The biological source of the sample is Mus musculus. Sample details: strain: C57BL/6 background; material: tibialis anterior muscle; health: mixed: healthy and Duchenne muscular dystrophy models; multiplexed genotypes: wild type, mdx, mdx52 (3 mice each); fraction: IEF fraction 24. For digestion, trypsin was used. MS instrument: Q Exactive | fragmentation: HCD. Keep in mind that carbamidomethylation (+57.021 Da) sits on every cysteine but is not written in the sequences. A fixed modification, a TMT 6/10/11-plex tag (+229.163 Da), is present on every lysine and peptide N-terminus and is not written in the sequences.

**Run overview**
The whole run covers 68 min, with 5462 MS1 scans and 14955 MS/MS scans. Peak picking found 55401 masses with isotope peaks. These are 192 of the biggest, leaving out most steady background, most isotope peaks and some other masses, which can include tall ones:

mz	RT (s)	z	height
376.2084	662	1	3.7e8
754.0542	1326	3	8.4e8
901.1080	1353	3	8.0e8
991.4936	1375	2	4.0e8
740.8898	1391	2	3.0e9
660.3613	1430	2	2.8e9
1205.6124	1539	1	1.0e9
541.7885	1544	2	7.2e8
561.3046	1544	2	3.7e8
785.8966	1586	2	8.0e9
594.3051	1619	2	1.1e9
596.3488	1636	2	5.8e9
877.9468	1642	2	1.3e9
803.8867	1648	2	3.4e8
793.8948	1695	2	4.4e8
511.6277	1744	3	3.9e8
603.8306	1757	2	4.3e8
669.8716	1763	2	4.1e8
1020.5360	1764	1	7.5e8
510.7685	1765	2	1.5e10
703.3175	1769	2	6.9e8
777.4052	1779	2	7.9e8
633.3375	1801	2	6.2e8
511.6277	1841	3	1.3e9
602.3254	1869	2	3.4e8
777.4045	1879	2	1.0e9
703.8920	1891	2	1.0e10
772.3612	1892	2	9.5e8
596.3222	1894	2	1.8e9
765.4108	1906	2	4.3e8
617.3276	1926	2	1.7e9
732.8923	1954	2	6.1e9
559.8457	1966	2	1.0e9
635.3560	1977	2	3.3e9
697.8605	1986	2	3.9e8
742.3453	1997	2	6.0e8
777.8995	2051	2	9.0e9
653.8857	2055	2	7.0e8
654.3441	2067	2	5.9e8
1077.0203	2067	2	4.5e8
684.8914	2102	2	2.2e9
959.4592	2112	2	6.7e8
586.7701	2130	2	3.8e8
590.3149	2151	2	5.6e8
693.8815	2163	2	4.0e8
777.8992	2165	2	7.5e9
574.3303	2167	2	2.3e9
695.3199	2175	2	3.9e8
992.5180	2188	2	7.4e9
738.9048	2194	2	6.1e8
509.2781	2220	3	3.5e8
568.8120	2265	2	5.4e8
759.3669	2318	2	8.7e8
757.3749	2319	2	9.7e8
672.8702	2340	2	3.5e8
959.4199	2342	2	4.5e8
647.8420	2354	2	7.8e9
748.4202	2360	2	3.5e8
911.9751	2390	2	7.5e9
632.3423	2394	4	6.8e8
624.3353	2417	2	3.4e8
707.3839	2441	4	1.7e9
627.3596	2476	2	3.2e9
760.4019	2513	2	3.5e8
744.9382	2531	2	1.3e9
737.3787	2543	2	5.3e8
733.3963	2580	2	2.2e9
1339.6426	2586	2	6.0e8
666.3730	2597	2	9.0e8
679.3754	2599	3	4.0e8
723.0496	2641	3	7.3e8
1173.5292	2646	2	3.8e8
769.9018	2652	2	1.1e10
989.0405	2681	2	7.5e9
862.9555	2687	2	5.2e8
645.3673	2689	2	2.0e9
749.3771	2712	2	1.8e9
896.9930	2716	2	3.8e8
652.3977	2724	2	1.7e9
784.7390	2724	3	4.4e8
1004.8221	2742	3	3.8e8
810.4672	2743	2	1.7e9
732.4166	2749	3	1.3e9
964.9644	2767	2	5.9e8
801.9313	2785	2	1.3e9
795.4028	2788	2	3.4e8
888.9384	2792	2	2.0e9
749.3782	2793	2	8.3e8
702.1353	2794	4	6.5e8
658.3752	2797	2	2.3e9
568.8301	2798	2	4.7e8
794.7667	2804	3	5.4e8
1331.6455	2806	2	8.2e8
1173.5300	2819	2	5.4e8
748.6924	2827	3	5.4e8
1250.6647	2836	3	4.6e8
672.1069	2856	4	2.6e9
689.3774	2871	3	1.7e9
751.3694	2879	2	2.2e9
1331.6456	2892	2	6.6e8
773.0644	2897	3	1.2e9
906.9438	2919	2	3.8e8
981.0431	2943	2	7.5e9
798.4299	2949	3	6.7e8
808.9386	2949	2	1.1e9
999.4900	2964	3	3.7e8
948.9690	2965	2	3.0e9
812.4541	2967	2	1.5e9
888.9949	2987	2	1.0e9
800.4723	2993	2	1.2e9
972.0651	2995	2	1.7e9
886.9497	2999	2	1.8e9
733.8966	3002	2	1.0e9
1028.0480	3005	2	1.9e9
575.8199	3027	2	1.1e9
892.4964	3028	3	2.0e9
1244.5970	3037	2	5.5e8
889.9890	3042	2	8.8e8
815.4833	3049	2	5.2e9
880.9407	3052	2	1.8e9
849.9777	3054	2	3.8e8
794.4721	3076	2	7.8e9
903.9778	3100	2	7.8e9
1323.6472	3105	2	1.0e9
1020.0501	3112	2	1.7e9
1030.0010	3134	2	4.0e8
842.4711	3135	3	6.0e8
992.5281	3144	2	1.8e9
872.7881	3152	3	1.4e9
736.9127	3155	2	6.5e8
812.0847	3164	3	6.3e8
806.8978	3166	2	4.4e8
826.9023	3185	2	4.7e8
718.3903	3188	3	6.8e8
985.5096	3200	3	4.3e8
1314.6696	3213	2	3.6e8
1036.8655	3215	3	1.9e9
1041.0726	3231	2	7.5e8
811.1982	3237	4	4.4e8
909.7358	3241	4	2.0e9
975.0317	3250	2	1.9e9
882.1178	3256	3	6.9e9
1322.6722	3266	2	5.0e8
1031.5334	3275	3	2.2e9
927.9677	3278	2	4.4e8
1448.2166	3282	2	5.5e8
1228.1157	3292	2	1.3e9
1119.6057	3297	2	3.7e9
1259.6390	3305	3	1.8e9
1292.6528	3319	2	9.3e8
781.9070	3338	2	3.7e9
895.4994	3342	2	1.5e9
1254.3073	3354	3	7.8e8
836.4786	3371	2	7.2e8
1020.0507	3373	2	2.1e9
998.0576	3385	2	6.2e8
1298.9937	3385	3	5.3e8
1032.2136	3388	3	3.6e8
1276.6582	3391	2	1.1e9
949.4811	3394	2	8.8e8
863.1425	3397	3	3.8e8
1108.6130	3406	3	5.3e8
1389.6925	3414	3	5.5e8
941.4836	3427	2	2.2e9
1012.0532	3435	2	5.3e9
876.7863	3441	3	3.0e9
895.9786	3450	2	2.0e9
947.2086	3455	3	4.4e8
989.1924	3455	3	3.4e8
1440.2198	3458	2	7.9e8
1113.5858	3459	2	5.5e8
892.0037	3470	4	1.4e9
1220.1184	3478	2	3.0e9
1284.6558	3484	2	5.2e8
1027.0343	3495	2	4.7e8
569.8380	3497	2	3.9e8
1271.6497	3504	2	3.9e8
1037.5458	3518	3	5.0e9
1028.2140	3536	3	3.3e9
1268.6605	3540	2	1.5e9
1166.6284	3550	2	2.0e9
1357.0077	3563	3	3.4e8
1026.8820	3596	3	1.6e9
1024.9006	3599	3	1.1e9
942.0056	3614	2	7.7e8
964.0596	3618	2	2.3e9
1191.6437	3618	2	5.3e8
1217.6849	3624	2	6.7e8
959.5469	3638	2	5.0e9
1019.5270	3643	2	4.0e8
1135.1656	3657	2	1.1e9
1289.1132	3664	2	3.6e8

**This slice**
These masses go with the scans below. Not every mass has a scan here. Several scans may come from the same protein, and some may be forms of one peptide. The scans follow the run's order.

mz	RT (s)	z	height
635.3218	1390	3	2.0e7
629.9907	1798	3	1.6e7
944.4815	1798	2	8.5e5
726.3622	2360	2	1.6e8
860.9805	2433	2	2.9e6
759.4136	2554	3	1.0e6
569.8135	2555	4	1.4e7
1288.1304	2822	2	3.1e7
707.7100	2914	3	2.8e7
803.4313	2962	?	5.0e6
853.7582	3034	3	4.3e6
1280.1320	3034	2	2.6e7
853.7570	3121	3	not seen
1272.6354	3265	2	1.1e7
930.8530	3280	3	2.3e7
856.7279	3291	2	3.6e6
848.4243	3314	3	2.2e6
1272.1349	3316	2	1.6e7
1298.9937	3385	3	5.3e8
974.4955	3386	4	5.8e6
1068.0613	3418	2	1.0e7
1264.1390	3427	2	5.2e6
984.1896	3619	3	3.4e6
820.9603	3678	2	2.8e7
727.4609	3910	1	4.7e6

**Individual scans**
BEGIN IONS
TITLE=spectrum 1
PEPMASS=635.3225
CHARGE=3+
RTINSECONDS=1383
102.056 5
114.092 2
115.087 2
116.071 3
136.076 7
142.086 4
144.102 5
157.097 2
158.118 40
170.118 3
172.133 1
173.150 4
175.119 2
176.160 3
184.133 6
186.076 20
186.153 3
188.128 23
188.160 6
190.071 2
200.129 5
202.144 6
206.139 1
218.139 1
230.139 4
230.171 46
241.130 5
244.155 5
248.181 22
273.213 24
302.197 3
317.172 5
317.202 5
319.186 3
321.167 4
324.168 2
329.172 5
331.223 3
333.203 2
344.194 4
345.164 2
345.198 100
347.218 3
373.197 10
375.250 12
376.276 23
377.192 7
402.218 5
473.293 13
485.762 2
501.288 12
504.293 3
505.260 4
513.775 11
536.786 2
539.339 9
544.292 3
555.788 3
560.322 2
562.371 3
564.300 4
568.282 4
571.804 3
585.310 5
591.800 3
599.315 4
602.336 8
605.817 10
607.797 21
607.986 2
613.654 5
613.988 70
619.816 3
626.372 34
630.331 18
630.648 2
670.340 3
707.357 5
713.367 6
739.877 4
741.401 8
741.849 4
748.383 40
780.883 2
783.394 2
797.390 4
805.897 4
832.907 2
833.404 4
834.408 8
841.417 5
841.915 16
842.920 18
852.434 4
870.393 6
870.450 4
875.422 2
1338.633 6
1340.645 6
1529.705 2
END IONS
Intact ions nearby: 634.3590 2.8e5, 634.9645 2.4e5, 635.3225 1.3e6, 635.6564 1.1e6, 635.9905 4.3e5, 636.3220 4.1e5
Proposed sequence: DGVEM[Oxidation]TREDSYK
Confidence in the match: 99%
Peak identities: y1 at 376.28 | y2 at 539.34 | y3 at 626.37 | y4 at 741.40 | y5 at 870.45 | y6^2 at 513.78 | y7^2 at 564.30 | b1 at 345.20 | b2 at 402.22 | b3 at 501.29 | b4 at 630.33 | y5-H2O at 852.43 | y6-NH3^2 at 505.26 | y7-NH3^2 at 555.79 | b5-CH4SO at 713.37 | a1 at 317.20 | a3 at 473.29 | a4 at 602.34 | prec-CH4SO^3 at 613.99 | imm(E) at 102.06 | imm(Y) at 136.08 | cleaved tag at 230.17

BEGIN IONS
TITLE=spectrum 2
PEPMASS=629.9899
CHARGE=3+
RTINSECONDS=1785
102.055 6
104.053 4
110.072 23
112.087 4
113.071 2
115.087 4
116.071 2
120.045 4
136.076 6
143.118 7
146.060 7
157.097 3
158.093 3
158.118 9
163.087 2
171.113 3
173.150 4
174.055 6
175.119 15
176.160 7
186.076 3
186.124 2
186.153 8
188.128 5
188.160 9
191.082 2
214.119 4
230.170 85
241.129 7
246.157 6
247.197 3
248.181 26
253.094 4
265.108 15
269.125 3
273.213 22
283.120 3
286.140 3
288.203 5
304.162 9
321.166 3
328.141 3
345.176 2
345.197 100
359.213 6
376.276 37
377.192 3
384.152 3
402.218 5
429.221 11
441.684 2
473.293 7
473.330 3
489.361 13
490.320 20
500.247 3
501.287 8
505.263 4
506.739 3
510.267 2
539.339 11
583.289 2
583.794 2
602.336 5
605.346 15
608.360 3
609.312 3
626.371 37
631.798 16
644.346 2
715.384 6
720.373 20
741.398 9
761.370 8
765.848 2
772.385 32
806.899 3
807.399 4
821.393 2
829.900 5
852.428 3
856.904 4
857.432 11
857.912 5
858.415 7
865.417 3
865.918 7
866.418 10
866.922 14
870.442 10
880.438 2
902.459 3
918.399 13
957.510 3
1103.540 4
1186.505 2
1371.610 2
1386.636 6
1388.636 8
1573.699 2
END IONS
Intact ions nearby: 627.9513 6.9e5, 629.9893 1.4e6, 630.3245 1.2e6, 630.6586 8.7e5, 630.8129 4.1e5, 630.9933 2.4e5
Relative to scan 1, the neutral mass is about 16.00 Da lighter. Recurring here: scan 1's b1, b2, b3, y1, y2, y3, y4 and y5.
Proposed sequence: DGVEMTREDSYK
Confidence in the match: 99%
Peak identities: y1 at 376.28 | y2 at 539.34 | y3 at 626.37 | y4 at 741.40 | y5 at 870.44 | y11^2 at 772.39 | b1 at 345.20 | b2 at 402.22 | b3 at 501.29 | b5 at 761.37 | b9^2 at 631.80 | y3-H2O at 608.36 | y5-H2O at 852.43 | y6-NH3^2 at 505.26 | a3 at 473.29 | internal GVE at 286.14 | imm(E) at 102.06 | imm(M) at 104.05 | imm(R-NH3) at 112.09 | imm(Y) at 136.08 | cleaved tag at 230.17

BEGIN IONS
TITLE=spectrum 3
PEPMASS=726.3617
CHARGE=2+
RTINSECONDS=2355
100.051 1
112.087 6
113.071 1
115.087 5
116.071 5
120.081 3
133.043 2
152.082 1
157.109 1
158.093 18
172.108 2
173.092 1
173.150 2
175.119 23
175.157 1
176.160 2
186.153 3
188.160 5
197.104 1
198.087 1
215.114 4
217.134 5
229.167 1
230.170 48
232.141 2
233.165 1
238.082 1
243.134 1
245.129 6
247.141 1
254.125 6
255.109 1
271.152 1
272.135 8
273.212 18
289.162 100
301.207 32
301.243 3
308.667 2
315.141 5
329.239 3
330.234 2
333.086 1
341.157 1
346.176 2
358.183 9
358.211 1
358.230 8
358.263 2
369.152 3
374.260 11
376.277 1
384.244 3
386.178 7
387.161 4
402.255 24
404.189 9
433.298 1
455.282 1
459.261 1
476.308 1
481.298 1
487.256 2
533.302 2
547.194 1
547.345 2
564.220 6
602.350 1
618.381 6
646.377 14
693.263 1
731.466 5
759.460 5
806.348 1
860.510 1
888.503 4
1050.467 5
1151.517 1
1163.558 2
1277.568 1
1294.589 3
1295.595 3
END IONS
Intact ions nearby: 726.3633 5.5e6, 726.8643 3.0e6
Proposed sequence: ATPFIECN[Deamidated]GGR
Confidence in the match: 99%
Peak identities: y1 at 175.12 | y2 at 232.14 | y3 at 289.16 | y4 at 404.19 | y5 at 564.22 | y6 at 693.26 | y7 at 806.35 | y9 at 1050.47 | y10 at 1151.52 | b1 at 301.21 | b2 at 402.26 | b4 at 646.38 | b5 at 759.46 | b6 at 888.50 | b8 at 1163.56 | y1-H2O at 157.11 | y1-NH3 at 158.09 | y2-NH3 at 215.11 | y3-H2O at 271.15 | y3-NH3 at 272.14 | y4-H2O at 386.18 | y4-NH3 at 387.16 | y5-NH3 at 547.19 | b2-H2O at 384.24 | b3-H2O at 481.30 | a1 at 273.21 | a2 at 374.26 | a4 at 618.38 | a5 at 731.47 | a6 at 860.51 | internal PF-CO at 217.13 | internal IE at 243.13 | internal PF at 245.13 | internal CN[Deamidated]G at 333.09 | internal TPF at 346.18 | internal PFI at 358.21 | internal TPFI at 459.26 | internal PFIE at 487.26 | imm(R-NH3) at 112.09 | imm(F) at 120.08 | imm(C(cam)) at 133.04 | cleaved tag at 230.17

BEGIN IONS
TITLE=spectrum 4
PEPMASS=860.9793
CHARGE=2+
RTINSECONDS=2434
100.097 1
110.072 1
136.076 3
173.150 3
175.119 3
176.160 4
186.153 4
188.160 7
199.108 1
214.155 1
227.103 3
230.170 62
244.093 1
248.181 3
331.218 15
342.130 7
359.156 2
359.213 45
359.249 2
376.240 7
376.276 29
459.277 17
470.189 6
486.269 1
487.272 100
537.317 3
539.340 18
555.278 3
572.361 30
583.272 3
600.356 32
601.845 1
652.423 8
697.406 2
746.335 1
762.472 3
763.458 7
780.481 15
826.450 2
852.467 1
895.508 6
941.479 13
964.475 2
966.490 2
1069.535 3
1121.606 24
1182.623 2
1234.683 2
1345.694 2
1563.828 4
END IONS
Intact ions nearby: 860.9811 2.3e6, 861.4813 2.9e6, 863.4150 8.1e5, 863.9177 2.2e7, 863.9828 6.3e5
Proposed sequence: EQIPEDQLYK
Confidence in the match: 99%
Peak identities: y1 at 376.28 | y2 at 539.34 | y3 at 652.42 | y4 at 780.48 | y5 at 895.51 | y7 at 1121.61 | y8 at 1234.68 | b1 at 359.21 | b2 at 487.27 | b3 at 600.36 | b4 at 697.41 | b5 at 826.45 | b6 at 941.48 | b7 at 1069.54 | b8 at 1182.62 | b9 at 1345.69 | y1-NH3 at 359.25 | y4-H2O at 762.47 | y4-NH3 at 763.46 | a1 at 331.22 | a2 at 459.28 | a3 at 572.36 | prec-NH3^2 at 852.47 | internal PE-CO at 199.11 | internal PE at 227.10 | internal DQ at 244.09 | internal PED at 342.13 | internal PEDQ at 470.19 | internal PEDQL at 583.27 | internal PEDQLY at 746.34 | imm(Y) at 136.08 | cleaved tag at 230.17

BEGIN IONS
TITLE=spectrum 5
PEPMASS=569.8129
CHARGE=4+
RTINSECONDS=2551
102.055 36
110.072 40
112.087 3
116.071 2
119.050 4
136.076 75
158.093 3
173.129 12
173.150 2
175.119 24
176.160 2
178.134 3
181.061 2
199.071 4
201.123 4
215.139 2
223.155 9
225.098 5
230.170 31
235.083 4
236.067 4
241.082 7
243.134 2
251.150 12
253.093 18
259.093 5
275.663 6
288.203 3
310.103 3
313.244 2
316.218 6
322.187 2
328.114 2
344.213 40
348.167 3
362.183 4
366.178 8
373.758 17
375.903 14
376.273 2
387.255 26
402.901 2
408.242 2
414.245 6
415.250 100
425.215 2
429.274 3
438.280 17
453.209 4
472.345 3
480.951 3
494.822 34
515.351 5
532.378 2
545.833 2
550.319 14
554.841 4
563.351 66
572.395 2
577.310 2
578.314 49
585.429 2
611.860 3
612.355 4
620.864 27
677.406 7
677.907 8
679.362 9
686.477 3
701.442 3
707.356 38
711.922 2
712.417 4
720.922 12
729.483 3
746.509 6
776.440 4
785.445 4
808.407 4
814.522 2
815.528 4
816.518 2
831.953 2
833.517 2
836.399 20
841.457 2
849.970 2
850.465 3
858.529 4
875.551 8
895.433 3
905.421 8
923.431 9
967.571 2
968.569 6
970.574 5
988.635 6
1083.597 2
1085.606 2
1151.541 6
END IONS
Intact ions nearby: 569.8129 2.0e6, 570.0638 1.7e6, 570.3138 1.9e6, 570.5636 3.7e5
Proposed sequence: NAYEESLDHLETLKR
Confidence in the match: 99%
Peak identities: y1 at 175.12 | y2 at 532.38 | y4 at 746.51 | y4^2 at 373.76 | y5 at 875.55 | y5^2 at 438.28 | y6 at 988.64 | y6^2 at 494.82 | y7^2 at 563.35 | y7^3 at 375.90 | y8^2 at 620.86 | y8^3 at 414.25 | y9^2 at 677.41 | y10^2 at 720.92 | y10^3 at 480.95 | y11^2 at 785.45 | y12^2 at 849.97 | b1 at 344.21 | b2 at 415.25 | b3 at 578.31 | b4 at 707.36 | b5 at 836.40 | b6 at 923.43 | b8 at 1151.54 | y1-NH3 at 158.09 | y2-NH3 at 515.35 | y4-NH3 at 729.48 | y5-NH3 at 858.53 | y5-H2O^2 at 429.27 | y7-NH3^2 at 554.84 | y8-H2O^2 at 611.86 | y8-NH3^2 at 612.36 | y10-H2O^2 at 711.92 | y11-H2O^2 at 776.44 | y12-NH3^2 at 841.46 | b6-H2O at 905.42 | a1 at 316.22 | a2 at 387.26 | a3 at 550.32 | a4 at 679.36 | a5 at 808.41 | a6 at 895.43 | internal SL-CO at 173.13 | internal SL at 201.12 | internal TL at 215.14 | internal HL-CO at 223.16 | internal DH-CO at 225.10 | internal EE-H2O at 241.08 | internal LE at 243.13 | internal HL at 251.15 | internal DH at 253.09 | internal EE at 259.09 | internal LDH at 366.18 | internal SLDH at 453.21 | internal TLK at 572.40 | internal ETLK at 701.44 | imm(E) at 102.06 | imm(H) at 110.07 | imm(R-NH3) at 112.09 | imm(Y) at 136.08 | cleaved tag at 230.17 | y9^2 iso1 at 677.91 | y12^2 iso1 at 850.47

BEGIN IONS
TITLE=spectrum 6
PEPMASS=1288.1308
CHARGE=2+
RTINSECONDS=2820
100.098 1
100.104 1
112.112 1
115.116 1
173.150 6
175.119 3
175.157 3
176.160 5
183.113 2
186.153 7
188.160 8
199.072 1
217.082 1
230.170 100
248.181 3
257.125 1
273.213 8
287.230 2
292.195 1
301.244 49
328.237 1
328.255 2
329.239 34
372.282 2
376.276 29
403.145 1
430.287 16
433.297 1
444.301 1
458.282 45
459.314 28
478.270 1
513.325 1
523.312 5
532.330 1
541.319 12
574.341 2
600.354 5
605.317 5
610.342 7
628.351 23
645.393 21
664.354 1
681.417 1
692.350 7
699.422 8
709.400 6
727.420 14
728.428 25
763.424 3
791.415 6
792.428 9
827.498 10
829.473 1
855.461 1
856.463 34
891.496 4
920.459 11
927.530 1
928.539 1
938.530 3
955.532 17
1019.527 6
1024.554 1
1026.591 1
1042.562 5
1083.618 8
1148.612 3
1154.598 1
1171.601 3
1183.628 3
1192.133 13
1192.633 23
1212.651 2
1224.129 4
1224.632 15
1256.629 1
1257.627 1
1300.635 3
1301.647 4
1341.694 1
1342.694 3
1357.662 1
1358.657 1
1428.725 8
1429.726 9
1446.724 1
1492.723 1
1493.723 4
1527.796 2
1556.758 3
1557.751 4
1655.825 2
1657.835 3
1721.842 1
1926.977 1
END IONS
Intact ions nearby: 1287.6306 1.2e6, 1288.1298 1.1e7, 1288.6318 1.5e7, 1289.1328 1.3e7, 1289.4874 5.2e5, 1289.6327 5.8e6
Proposed sequence: VEM[Oxidation]SVEVSEEGAQVMW[Dioxidation]MK
Confidence in the match: 30%
Next best: VEM[Oxidation]SVEVSEEGAQVM[Dioxidation]WMK 30%; VEM[Oxidation]SVEVSEEGAQVMWM[Dioxidation]K 25%
The site of the modification is ambiguous.
Peak identities for the first candidate: y1 at 376.28 | y7 at 1154.60 | b1 at 329.24 | b2 at 458.28 | b3 at 605.32 | b4 at 692.35 | b5 at 791.42 | b6 at 920.46 | b7 at 1019.53 | b12 at 1492.72 | b3-CH4SO at 541.32 | b4-CH4SO at 628.35 | b5-CH4SO at 727.42 | b6-CH4SO at 856.46 | b7-CH4SO at 955.53 | b8-CH4SO at 1042.56 | b9-CH4SO at 1171.60 | b11-CH4SO at 1357.66 | b13-CH4SO at 1556.76 | b14-CH4SO at 1655.83 | a1 at 301.24 | a2 at 430.29 | a4 at 664.35 | a5 at 763.42 | internal GAQ at 257.13 | internal SEEG at 403.15 | cleaved tag at 230.17 | b11-CH4SO iso1 at 1358.66 | b13-CH4SO iso1 at 1557.75

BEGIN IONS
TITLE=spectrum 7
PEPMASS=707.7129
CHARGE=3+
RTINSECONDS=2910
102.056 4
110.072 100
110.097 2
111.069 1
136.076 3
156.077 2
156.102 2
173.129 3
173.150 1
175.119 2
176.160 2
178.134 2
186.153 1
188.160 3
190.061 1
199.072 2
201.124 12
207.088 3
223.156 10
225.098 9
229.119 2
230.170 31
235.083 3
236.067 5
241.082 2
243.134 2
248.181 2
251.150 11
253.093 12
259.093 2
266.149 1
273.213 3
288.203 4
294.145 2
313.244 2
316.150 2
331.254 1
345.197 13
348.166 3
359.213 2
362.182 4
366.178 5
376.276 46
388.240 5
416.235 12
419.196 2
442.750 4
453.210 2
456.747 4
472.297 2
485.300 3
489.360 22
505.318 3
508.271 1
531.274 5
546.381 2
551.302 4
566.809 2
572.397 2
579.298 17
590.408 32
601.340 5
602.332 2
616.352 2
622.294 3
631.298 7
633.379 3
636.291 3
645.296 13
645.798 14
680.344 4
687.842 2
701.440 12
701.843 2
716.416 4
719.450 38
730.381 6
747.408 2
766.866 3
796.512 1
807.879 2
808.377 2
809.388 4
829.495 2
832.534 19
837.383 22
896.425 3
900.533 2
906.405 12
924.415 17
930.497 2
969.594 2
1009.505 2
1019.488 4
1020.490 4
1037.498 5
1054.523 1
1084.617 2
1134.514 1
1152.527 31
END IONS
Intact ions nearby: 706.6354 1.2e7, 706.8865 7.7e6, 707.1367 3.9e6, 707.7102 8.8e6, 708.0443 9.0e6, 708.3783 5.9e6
Proposed sequence: N[Deamidated]AYEESLDHLETLK
Confidence in the match: 99%
Peak identities: y1 at 376.28 | y2 at 489.36 | y3 at 590.41 | y4 at 719.45 | y5 at 832.53 | y6 at 969.59 | y6^2 at 485.30 | y7 at 1084.62 | b1 at 345.20 | b2 at 416.24 | b3 at 579.30 | b5 at 837.38 | b6 at 924.42 | b7 at 1037.50 | b8 at 1152.53 | b9^2 at 645.30 | b10^2 at 701.84 | y3-H2O at 572.40 | y4-H2O at 701.44 | b6-H2O at 906.41 | b7-H2O at 1019.49 | b8-H2O at 1134.51 | b9-H2O^2 at 636.29 | b12-H2O^2 at 807.88 | b12-NH3^2 at 808.38 | a2 at 388.24 | a3 at 551.30 | a5 at 809.39 | a6 at 896.43 | a7 at 1009.51 | internal SL-CO at 173.13 | internal SL at 201.12 | internal HL-CO at 223.16 | internal DH-CO at 225.10 | internal LD at 229.12 | internal EE-H2O at 241.08 | internal LE at 243.13 | internal HL at 251.15 | internal DH at 253.09 | internal EE at 259.09 | internal SLD at 316.15 | internal LDH at 366.18 | internal SLDH at 453.21 | imm(E) at 102.06 | imm(H) at 110.07 | imm(Y) at 136.08 | cleaved tag at 230.17 | b9^2 iso1 at 645.80 | b7-H2O iso1 at 1020.49

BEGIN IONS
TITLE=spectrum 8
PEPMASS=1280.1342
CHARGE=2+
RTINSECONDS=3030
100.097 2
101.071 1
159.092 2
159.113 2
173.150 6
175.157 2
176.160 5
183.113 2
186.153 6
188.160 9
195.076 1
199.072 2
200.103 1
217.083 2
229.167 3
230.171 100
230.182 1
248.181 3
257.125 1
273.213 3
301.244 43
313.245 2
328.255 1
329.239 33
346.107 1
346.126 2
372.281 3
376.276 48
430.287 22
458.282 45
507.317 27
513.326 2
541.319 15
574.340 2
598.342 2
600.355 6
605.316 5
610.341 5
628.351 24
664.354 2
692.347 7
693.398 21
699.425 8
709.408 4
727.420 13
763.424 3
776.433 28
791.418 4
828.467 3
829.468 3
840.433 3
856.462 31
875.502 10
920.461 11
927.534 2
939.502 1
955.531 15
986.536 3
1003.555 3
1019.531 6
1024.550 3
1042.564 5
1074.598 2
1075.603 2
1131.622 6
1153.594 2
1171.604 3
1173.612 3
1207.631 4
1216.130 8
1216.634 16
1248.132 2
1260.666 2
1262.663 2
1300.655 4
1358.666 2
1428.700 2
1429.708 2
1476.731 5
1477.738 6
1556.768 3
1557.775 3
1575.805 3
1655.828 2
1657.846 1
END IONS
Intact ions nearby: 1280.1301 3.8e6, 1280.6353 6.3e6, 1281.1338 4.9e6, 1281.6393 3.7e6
Proposed sequence: VEM[Oxidation]SVEVSEEGAQVM[Oxidation]WMK
Confidence in the match: 99%
Peak identities: y1 at 376.28 | y2 at 507.32 | y3 at 693.40 | y4 at 840.43 | y5 at 939.50 | b1 at 329.24 | b2 at 458.28 | b3 at 605.32 | b4 at 692.35 | b5 at 791.42 | b6 at 920.46 | b7 at 1019.53 | y4-CH4SO at 776.43 | y5-CH4SO at 875.50 | y6-CH4SO at 1003.56 | y7-CH4SO at 1074.60 | y8-CH4SO at 1131.62 | y9-CH4SO at 1260.67 | y11-CH4SO at 1476.73 | y12-CH4SO at 1575.81 | b3-CH4SO at 541.32 | b4-CH4SO at 628.35 | b5-CH4SO at 727.42 | b6-CH4SO at 856.46 | b7-CH4SO at 955.53 | b8-CH4SO at 1042.56 | b9-CH4SO at 1171.60 | b10-CH4SO at 1300.66 | b12-CH4SO at 1428.70 | b13-CH4SO at 1556.77 | b14-CH4SO at 1655.83 | a1 at 301.24 | a2 at 430.29 | a4 at 664.35 | a5 at 763.42 | prec-CH4SO^2 at 1248.13 | internal GAQ at 257.13 | internal SEE at 346.13 | imm(Q) at 101.07 | imm(W) at 159.09 | cleaved tag at 230.17 | y7-CH4SO iso1 at 1075.60 | b12-CH4SO iso1 at 1429.71 | y11-CH4SO iso1 at 1477.74 | b13-CH4SO iso1 at 1557.78

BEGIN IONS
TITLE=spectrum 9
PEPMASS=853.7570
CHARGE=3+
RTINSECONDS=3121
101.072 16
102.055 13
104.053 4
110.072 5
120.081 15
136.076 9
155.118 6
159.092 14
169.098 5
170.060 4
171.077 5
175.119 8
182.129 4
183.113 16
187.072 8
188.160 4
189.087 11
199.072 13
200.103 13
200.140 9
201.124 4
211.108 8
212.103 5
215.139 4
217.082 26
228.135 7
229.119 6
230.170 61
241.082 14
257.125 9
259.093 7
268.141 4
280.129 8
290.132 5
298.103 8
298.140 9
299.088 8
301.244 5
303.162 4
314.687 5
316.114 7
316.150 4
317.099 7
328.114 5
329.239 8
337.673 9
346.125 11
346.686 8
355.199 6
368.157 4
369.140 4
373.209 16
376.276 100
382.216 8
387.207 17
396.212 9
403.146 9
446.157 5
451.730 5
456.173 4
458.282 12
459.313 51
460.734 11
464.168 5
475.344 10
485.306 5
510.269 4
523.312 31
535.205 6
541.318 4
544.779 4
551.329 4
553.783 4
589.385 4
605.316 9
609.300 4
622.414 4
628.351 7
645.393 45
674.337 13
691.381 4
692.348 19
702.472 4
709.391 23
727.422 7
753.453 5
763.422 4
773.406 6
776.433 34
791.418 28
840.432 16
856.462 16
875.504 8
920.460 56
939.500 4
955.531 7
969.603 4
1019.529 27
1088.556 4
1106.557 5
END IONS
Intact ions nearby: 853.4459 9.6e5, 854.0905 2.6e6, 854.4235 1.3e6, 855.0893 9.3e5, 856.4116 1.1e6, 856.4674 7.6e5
The same neutral mass as scan 8, at another charge, but 2 min later. A modification may sit on another residue here, which would move the fragments between the two sites. Shared peaks include scan 8's b3, b4, b5, b6, b7, y1, y4 and y5.
Proposed sequence: VEM[Oxidation]SVEVSEEGAQVMWM[Oxidation]K
Confidence in the match: 99%
Peak identities: y1 at 376.28 | y2 at 523.31 | y3 at 709.39 | y3^2 at 355.20 | y4 at 840.43 | y5 at 939.50 | b1 at 329.24 | b2 at 458.28 | b3 at 605.32 | b4 at 692.35 | b5 at 791.42 | b6 at 920.46 | b7 at 1019.53 | b8 at 1106.56 | y2-CH4SO at 459.31 | y3-CH4SO at 645.39 | y3-H2O at 691.38 | y3-NH3^2 at 346.69 | y4-CH4SO at 776.43 | y5-CH4SO at 875.50 | b3-CH4SO at 541.32 | b4-CH4SO at 628.35 | b4-H2O at 674.34 | b5-CH4SO at 727.42 | b5-H2O at 773.41 | b6-CH4SO at 856.46 | b7-CH4SO at 955.53 | b8-H2O at 1088.56 | a1 at 301.24 | a5 at 763.42 | internal GAQ at 257.13 | internal EEG-H2O at 298.10 | internal SVE-H2O at 298.14 | internal EEG at 316.11 | internal SVE at 316.15 | internal SEE-H2O at 328.11 | internal SEE at 346.13 | internal SEEG at 403.15 | imm(Q) at 101.07 | imm(E) at 102.06 | imm(M) at 104.05 | imm(W) at 159.09 | cleaved tag at 230.17

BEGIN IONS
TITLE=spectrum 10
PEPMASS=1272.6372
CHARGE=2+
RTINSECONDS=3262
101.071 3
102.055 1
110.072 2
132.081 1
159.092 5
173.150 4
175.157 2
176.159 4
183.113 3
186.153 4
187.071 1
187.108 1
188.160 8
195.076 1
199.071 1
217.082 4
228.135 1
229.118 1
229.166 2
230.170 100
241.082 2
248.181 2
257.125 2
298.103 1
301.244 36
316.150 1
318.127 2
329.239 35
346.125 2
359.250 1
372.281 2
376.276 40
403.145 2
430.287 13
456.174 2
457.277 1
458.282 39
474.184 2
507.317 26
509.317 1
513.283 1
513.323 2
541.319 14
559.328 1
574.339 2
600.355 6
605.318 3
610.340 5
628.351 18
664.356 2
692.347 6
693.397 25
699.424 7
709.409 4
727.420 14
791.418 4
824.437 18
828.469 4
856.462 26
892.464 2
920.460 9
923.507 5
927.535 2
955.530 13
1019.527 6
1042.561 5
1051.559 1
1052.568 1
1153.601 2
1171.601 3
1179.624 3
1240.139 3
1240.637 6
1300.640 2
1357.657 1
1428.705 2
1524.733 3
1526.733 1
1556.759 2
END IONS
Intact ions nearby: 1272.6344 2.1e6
Proposed sequence: VEM[Oxidation]SVEVSEEGAQVMWMK with an M+1 precursor
Confidence in the match: 99%
Peak identities: y1 at 376.28 | y2 at 507.32 | y3 at 693.40 | y4 at 824.44 | y5 at 923.51 | y6 at 1051.56 | y8 at 1179.62 | y11 at 1524.73 | b1 at 329.24 | b2 at 458.28 | b3 at 605.32 | b4 at 692.35 | b5 at 791.42 | b6 at 920.46 | b7 at 1019.53 | y1-NH3 at 359.25 | b3-CH4SO at 541.32 | b4-CH4SO at 628.35 | b5-CH4SO at 727.42 | b6-CH4SO at 856.46 | b7-CH4SO at 955.53 | b8-CH4SO at 1042.56 | b9-CH4SO at 1171.60 | b10-CH4SO at 1300.64 | b12-CH4SO at 1428.71 | b13-CH4SO at 1556.76 | a1 at 301.24 | a2 at 430.29 | a4 at 664.36 | a6 at 892.46 | prec-CH4SO^2 at 1240.14 | internal EG at 187.07 | internal SV at 187.11 | internal SE-H2O at 199.07 | internal SE at 217.08 | internal QV at 228.14 | internal VE at 229.12 | internal GAQ at 257.13 | internal SVE at 316.15 | internal MW at 318.13 | internal SEE at 346.13 | internal SEEG at 403.15 | imm(Q) at 101.07 | imm(E) at 102.06 | imm(W) at 159.09 | cleaved tag at 230.17 | y6 iso1 at 1052.57 | prec-CH4SO^2 iso1 at 1240.64

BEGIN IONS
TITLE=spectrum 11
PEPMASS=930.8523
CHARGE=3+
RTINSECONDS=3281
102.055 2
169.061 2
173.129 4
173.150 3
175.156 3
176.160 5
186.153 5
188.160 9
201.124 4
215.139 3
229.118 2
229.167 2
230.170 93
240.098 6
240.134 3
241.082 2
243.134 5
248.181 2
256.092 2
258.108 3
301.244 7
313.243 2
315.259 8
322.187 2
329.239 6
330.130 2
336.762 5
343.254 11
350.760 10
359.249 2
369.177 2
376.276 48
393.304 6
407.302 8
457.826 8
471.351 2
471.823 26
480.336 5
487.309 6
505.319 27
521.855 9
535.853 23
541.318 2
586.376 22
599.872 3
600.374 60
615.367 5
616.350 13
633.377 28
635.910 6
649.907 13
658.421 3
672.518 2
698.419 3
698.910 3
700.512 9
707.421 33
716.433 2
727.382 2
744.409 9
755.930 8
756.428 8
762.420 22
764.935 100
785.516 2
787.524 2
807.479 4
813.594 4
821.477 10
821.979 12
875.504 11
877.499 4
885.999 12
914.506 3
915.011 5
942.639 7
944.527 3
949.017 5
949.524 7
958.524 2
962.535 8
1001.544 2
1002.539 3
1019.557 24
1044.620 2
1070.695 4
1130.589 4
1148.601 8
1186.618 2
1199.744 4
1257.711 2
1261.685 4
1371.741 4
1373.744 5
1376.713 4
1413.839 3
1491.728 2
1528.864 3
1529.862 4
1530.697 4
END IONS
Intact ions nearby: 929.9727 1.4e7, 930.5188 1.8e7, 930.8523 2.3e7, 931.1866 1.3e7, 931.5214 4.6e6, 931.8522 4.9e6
Proposed sequence: IKLEQQ[Deamidated]VDDLEGSLEQEK with an M+1 precursor
Confidence in the match: 90%
Peak identities: y1 at 376.28 | y2 at 505.32 | y3 at 633.38 | y4 at 762.42 | y5 at 875.50 | y6 at 962.54 | y7 at 1019.56 | y8 at 1148.60 | y9 at 1261.69 | y10 at 1376.71 | y11 at 1491.73 | b1 at 343.25 | b2 at 700.51 | b2^2 at 350.76 | b3 at 813.59 | b3^2 at 407.30 | b4 at 942.64 | b4^2 at 471.82 | b5 at 1070.70 | b5^2 at 535.85 | b6 at 1199.74 | b6^2 at 600.37 | b7^2 at 649.91 | b8 at 1413.84 | b8^2 at 707.42 | b9 at 1528.86 | b9^2 at 764.94 | b10^2 at 821.48 | b11^2 at 886.00 | b12^2 at 914.51 | y1-NH3 at 359.25 | y2-H2O at 487.31 | y3-H2O at 615.37 | y3-NH3 at 616.35 | y4-H2O at 744.41 | y6-H2O at 944.53 | y7-H2O at 1001.54 | y7-NH3 at 1002.54 | y8-H2O at 1130.59 | b8-H2O^2 at 698.42 | b8-NH3^2 at 698.91 | b9-H2O^2 at 755.93 | b9-NH3^2 at 756.43 | b13-H2O^2 at 949.02 | a1 at 315.26 | a2 at 672.52 | internal SL-CO at 173.13 | internal SL at 201.12 | internal LE-CO at 215.14 | internal Q[Deamidated]V at 229.12 | internal EQ-H2O at 240.10 | internal LE at 243.13 | internal EQ at 258.11 | internal VDD at 330.13 | internal KL at 471.35 | imm(E) at 102.06 | cleaved tag at 230.17 | b10^2 iso1 at 821.98 | b12^2 iso1 at 915.01 | b13-H2O^2 iso1 at 949.52 | b9 iso1 at 1529.86

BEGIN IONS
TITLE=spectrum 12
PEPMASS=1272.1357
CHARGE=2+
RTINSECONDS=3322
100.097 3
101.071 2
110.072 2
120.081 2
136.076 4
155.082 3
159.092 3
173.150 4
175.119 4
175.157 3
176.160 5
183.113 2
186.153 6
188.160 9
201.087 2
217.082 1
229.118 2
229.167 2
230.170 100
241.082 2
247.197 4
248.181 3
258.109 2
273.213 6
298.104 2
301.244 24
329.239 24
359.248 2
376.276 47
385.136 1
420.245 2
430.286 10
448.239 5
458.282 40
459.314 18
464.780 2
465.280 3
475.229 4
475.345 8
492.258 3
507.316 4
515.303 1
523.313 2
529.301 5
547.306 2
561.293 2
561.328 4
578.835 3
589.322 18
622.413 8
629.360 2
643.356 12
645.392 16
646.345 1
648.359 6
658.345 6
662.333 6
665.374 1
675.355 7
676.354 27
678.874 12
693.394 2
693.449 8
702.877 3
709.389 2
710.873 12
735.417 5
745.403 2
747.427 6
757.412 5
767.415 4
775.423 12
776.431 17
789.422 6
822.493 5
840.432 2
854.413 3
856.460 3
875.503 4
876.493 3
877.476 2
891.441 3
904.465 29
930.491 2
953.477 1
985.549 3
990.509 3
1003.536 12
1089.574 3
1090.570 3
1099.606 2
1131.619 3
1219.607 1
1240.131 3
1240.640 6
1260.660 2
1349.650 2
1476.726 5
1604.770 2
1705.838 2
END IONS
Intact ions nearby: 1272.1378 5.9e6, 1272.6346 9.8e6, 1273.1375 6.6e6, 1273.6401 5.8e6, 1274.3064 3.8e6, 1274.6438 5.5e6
Relative to scan 9, this peptide measures about 15.99 Da lighter. Recurring here: that scan's b1, b2, y1 and y4. Moved by the same mass: scan 9's b3 to 589.32, b4 to 676.35, b5 to 775.42, b6 to 904.47, b7 to 1003.54.
Proposed sequence: VEMSVEVSEEGAQVM[Oxidation]WMK
Confidence in the match: 90%
Next best: VEMSVEVSEEGAQVMWM[Oxidation]K 10%
The site of the modification is ambiguous.
Peak identities for the first candidate: y1 at 376.28 | y2 at 507.32 | y3 at 693.39 | y4 at 840.43 | b1 at 329.24 | b2 at 458.28 | b3 at 589.32 | b4 at 676.35 | b5 at 775.42 | b6 at 904.47 | b7 at 1003.54 | b8 at 1090.57 | b9 at 1219.61 | b13 at 1604.77 | y1-NH3 at 359.25 | y4-CH4SO at 776.43 | y5-CH4SO at 875.50 | y8-CH4SO at 1131.62 | y9-CH4SO at 1260.66 | b4-H2O at 658.35 | b5-H2O at 757.41 | a1 at 301.24 | a2 at 430.29 | a3 at 561.33 | a4 at 648.36 | a5 at 747.43 | prec-CH4SO^2 at 1240.13 | internal EGA at 258.11 | imm(Q) at 101.07 | imm(W) at 159.09 | cleaved tag at 230.17 | prec-CH4SO^2 iso1 at 1240.64

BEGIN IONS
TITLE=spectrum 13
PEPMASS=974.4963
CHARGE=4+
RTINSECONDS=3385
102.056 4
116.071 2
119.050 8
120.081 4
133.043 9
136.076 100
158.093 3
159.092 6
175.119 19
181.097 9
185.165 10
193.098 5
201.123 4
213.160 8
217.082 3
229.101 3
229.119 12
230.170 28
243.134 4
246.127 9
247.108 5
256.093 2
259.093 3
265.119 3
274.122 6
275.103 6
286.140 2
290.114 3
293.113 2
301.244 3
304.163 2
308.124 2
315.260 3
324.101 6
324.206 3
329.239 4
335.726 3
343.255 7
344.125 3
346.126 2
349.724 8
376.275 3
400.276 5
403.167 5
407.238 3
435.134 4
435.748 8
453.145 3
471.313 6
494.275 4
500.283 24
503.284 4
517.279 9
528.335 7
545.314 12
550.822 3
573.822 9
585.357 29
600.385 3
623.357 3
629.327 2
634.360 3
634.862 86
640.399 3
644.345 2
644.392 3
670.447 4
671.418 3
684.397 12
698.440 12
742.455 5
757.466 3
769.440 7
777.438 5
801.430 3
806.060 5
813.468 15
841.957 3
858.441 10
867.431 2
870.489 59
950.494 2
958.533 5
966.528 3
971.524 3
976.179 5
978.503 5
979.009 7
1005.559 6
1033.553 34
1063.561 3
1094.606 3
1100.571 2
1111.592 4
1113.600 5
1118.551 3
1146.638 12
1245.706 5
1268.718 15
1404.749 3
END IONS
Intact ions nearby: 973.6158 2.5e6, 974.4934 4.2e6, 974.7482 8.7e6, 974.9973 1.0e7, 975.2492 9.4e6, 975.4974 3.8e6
Proposed sequence: IGAGGIDGYLVEYCLEGSEEWVPANKEPVER
Confidence in the match: 99%
Peak identities: y1 at 175.12 | y2 at 304.16 | y4 at 500.28 | y5 at 629.33 | y7^2 at 550.82 | y9 at 1268.72 | y9^2 at 634.86 | y10^2 at 684.40 | y11^2 at 777.44 | y12^2 at 841.96 | y15^2 at 978.50 | b1 at 343.26 | b2 at 400.28 | b3 at 471.31 | b4 at 528.34 | b5 at 585.36 | b6 at 698.44 | b7 at 813.47 | b8 at 870.49 | b9 at 1033.55 | b10 at 1146.64 | b11 at 1245.71 | y1-NH3 at 158.09 | a1 at 315.26 | a6 at 670.45 | a9 at 1005.56 | internal LV-CO at 185.17 | internal ID-CO at 201.12 | internal LV at 213.16 | internal SE at 217.08 | internal ID at 229.12 | internal LE at 243.13 | internal CL-CO at 246.13 | internal EE at 259.09 | internal EY-CO at 265.12 | internal CL at 274.12 | internal EY-H2O at 275.10 | internal GID at 286.14 | internal EY at 293.11 | internal YC at 324.10 | internal SEE at 346.13 | internal CLE at 403.17 | internal EYC-H2O at 435.13 | internal EYC at 453.15 | internal PANK at 640.40 | internal PANKE at 769.44 | imm(E) at 102.06 | imm(C(cam)) at 133.04 | imm(Y) at 136.08 | imm(W) at 159.09 | cleaved tag at 230.17 | y15^2 iso1 at 979.01

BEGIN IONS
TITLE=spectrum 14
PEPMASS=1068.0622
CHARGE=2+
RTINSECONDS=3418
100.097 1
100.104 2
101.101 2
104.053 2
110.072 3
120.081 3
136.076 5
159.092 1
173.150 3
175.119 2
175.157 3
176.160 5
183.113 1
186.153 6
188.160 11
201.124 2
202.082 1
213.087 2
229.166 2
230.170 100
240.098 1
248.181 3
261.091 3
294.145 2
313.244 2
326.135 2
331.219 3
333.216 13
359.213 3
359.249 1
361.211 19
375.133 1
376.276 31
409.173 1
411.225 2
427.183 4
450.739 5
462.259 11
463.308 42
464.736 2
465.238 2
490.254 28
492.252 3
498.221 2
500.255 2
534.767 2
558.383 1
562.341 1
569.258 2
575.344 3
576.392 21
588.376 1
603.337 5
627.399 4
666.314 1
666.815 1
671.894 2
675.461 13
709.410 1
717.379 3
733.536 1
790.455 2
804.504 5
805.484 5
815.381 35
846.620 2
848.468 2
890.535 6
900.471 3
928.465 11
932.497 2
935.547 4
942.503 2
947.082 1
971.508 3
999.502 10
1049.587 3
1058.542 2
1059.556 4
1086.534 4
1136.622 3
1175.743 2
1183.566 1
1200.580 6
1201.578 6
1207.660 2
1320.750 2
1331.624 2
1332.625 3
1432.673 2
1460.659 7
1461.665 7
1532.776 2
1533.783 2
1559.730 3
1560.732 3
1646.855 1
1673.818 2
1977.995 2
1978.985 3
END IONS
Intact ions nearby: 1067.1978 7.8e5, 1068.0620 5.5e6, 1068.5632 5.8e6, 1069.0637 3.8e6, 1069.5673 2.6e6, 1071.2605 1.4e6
Proposed sequence: MEID[Dehydrated]DLASNMEVISK
Confidence in the match: 45%
Next best: MEIDD[Dehydrated]LASNMEVISK 45%
The site of the modification is ambiguous.
Peak identities for the first candidate: y1 at 376.28 | y2 at 463.31 | y3 at 576.39 | y4 at 675.46 | y5 at 804.50 | y6 at 935.55 | y7 at 1049.59 | y8 at 1136.62 | y9 at 1207.66 | y10 at 1320.75 | y12 at 1532.78 | b1 at 361.21 | b2 at 490.25 | b3 at 603.34 | b5 at 815.38 | b6 at 928.47 | b7 at 999.50 | b8 at 1086.53 | b9 at 1200.58 | b10 at 1331.62 | b11 at 1460.66 | b12 at 1559.73 | y1-NH3 at 359.25 | y3-H2O at 558.38 | a1 at 333.22 | a2 at 462.26 | a3 at 575.34 | a6 at 900.47 | a7 at 971.51 | a8 at 1058.54 | a11 at 1432.67 | prec-NH3^2 at 1059.56 | internal IS-H2O at 183.11 | internal IS at 201.12 | internal SN at 202.08 | internal ME at 261.09 | internal ID[Dehydrated]D at 326.14 | internal NME at 375.13 | imm(M) at 104.05 | cleaved tag at 230.17 | b9 iso1 at 1201.58 | b10 iso1 at 1332.63 | b11 iso1 at 1461.67 | y12 iso1 at 1533.78 | b12 iso1 at 1560.73

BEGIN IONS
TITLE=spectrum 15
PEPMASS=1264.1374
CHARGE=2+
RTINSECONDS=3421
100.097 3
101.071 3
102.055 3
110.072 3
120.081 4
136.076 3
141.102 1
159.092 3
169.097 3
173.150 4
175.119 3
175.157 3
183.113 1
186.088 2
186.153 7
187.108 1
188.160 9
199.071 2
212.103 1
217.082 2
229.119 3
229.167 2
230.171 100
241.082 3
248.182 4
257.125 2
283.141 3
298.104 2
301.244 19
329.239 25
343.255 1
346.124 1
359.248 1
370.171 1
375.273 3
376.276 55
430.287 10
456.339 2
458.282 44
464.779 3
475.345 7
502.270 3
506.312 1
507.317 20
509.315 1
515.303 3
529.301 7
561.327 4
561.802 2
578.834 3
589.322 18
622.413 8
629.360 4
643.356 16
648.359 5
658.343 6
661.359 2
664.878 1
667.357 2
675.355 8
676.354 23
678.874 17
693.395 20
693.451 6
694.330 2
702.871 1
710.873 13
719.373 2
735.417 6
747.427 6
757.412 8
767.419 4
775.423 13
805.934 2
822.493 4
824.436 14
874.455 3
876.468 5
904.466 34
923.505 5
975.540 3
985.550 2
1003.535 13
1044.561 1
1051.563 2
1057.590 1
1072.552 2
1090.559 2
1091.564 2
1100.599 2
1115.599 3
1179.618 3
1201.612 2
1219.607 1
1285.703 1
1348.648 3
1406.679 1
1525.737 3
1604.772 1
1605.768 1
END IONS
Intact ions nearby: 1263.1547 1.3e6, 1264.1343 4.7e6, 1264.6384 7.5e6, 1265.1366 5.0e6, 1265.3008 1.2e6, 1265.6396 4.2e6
Compared with scan 12, this peptide measures about 16.00 Da lighter. Shared peaks include scan 12's b6, b7, b8, b9, b13, y1, y2 and y3. Moved by the same mass: that scan's y4 to 824.44.
Proposed sequence: VEMSVEVSEEGAQVMWMK
Confidence in the match: 99%
Peak identities: y1 at 376.28 | y2 at 507.32 | y3 at 693.40 | y4 at 824.44 | y5 at 923.51 | y6 at 1051.56 | y8 at 1179.62 | b1 at 329.24 | b2 at 458.28 | b3 at 589.32 | b4 at 676.35 | b5 at 775.42 | b6 at 904.47 | b7 at 1003.54 | b8 at 1090.56 | b9 at 1219.61 | b10 at 1348.65 | b13 at 1604.77 | y1-NH3 at 359.25 | b4-H2O at 658.34 | b5-H2O at 757.41 | b8-H2O at 1072.55 | a1 at 301.24 | a2 at 430.29 | a3 at 561.33 | a4 at 648.36 | a5 at 747.43 | a6 at 876.47 | a7 at 975.54 | internal SV-H2O at 169.10 | internal SV at 187.11 | internal SE-H2O at 199.07 | internal SE at 217.08 | internal VE at 229.12 | internal GAQ at 257.13 | internal SEE at 346.12 | imm(Q) at 101.07 | imm(E) at 102.06 | imm(W) at 159.09 | cleaved tag at 230.17 | b8 iso1 at 1091.56 | b13 iso1 at 1605.77

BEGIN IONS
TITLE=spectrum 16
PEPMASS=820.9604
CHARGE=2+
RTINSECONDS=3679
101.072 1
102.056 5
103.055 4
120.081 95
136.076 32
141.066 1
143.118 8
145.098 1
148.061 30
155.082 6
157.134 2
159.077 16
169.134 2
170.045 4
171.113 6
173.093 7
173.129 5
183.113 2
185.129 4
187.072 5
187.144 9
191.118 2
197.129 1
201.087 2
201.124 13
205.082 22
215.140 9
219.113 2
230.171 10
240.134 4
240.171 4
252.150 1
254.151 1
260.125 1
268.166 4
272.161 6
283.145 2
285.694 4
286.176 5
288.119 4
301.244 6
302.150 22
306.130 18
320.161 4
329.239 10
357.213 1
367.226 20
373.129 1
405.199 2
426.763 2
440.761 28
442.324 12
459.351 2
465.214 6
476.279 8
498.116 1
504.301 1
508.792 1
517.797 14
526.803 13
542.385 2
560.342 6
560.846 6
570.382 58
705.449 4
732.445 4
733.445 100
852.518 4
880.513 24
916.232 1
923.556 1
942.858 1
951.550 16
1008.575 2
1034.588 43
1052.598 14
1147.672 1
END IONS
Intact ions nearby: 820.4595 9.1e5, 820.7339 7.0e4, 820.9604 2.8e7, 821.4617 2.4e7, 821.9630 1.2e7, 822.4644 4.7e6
Proposed sequence: VIQYFATIAVTGE
Confidence in the match: 99%
Peak identities: y1 at 148.06 | y2 at 205.08 | y3 at 306.13 | y4 at 405.20 | b1 at 329.24 | b2 at 442.32 | b3 at 570.38 | b4 at 733.45 | b5 at 880.51 | b6 at 951.55 | b7 at 1052.60 | y2-H2O at 187.07 | y3-H2O at 288.12 | b7-H2O at 1034.59 | b8-H2O at 1147.67 | a1 at 301.24 | a3 at 542.39 | a4 at 705.45 | a5 at 852.52 | a6 at 923.56 | internal TG-H2O at 141.07 | internal AV-CO at 143.12 | internal AT-CO at 145.10 | internal AT-H2O at 155.08 | internal IA-CO at 157.13 | internal TG at 159.08 | internal AV at 171.11 | internal AT at 173.09 | internal VT-CO at 173.13 | internal VT-H2O at 183.11 | internal IA at 185.13 | internal TI-CO at 187.14 | internal FA-CO at 191.12 | internal TI-H2O at 197.13 | internal VT at 201.12 | internal TI at 215.14 | internal FA at 219.11 | internal AVT-H2O at 254.15 | internal ATI-H2O at 268.17 | internal AVT at 272.16 | internal ATI at 286.18 | internal FAT-H2O at 302.15 | internal FAT at 320.16 | internal ATIA at 357.21 | imm(Q) at 101.07 | imm(E) at 102.06 | imm(F) at 120.08 | imm(Y) at 136.08 | cleaved tag at 230.17

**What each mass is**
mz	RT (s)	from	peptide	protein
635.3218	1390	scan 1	DGVEM[Oxidation]TREDSYK	Mybpc2
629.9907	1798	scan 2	DGVEMTREDSYK	Mybpc2
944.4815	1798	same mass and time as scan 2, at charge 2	DGVEMTREDSYK	Mybpc2
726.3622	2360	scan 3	ATPFIECN[Deamidated]GGR	Col4a2
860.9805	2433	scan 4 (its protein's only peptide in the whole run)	EQIPEDQLYK	Atp2b3 (rests on one peptide)
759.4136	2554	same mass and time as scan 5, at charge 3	NAYEESLDHLETLKR	Myh1
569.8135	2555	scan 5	NAYEESLDHLETLKR	Myh1
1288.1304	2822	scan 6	VEM[Oxidation]SVEVSEEGAQVMW[Dioxidation]MK (site uncertain)	Mybpc2
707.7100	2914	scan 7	N[Deamidated]AYEESLDHLETLK	Myh1
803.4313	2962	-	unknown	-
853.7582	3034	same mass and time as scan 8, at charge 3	VEM[Oxidation]SVEVSEEGAQVM[Oxidation]WMK	Mybpc2
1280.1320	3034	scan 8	VEM[Oxidation]SVEVSEEGAQVM[Oxidation]WMK	Mybpc2
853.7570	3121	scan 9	VEM[Oxidation]SVEVSEEGAQVMWM[Oxidation]K	Mybpc2
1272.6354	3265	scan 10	VEM[Oxidation]SVEVSEEGAQVMWMK with an M+1 precursor	Mybpc2
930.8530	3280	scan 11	IKLEQQ[Deamidated]VDDLEGSLEQEK with an M+1 precursor	Myh1 (or a close relative)
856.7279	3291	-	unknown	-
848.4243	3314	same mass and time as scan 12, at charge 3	VEMSVEVSEEGAQVM[Oxidation]WMK (site uncertain)	Mybpc2
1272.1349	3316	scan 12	VEMSVEVSEEGAQVM[Oxidation]WMK (site uncertain)	Mybpc2
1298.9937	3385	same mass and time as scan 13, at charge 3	IGAGGIDGYLVEYCLEGSEEWVPANKEPVER	Mybpc2
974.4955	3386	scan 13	IGAGGIDGYLVEYCLEGSEEWVPANKEPVER	Mybpc2
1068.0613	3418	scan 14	MEID[Dehydrated]DLASNMEVISK (site uncertain)	Myh1
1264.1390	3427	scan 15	VEMSVEVSEEGAQVMWMK	Mybpc2
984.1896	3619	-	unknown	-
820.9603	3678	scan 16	VIQYFATIAVTGE	Myh1
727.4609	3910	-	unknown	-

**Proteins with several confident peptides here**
- Scans 1, 2, 6, 8, 9, 10, 12, 13 and 15: 3 peptides of Myosin-binding protein C, fast-type (Mybpc2, Q5XKE0). These scans cover residues 358-387 and 758-788 of its 1136 residues.
- Scans 5, 7, 11, 14 and 16: 5 peptides of Myosin-1 (Myh1, Q5SX40). These scans cover residues 192-204, 1032-1049, 1233-1247 and 1493-1507 of its 1942 residues. 1 of the peptides could also come from a close relative.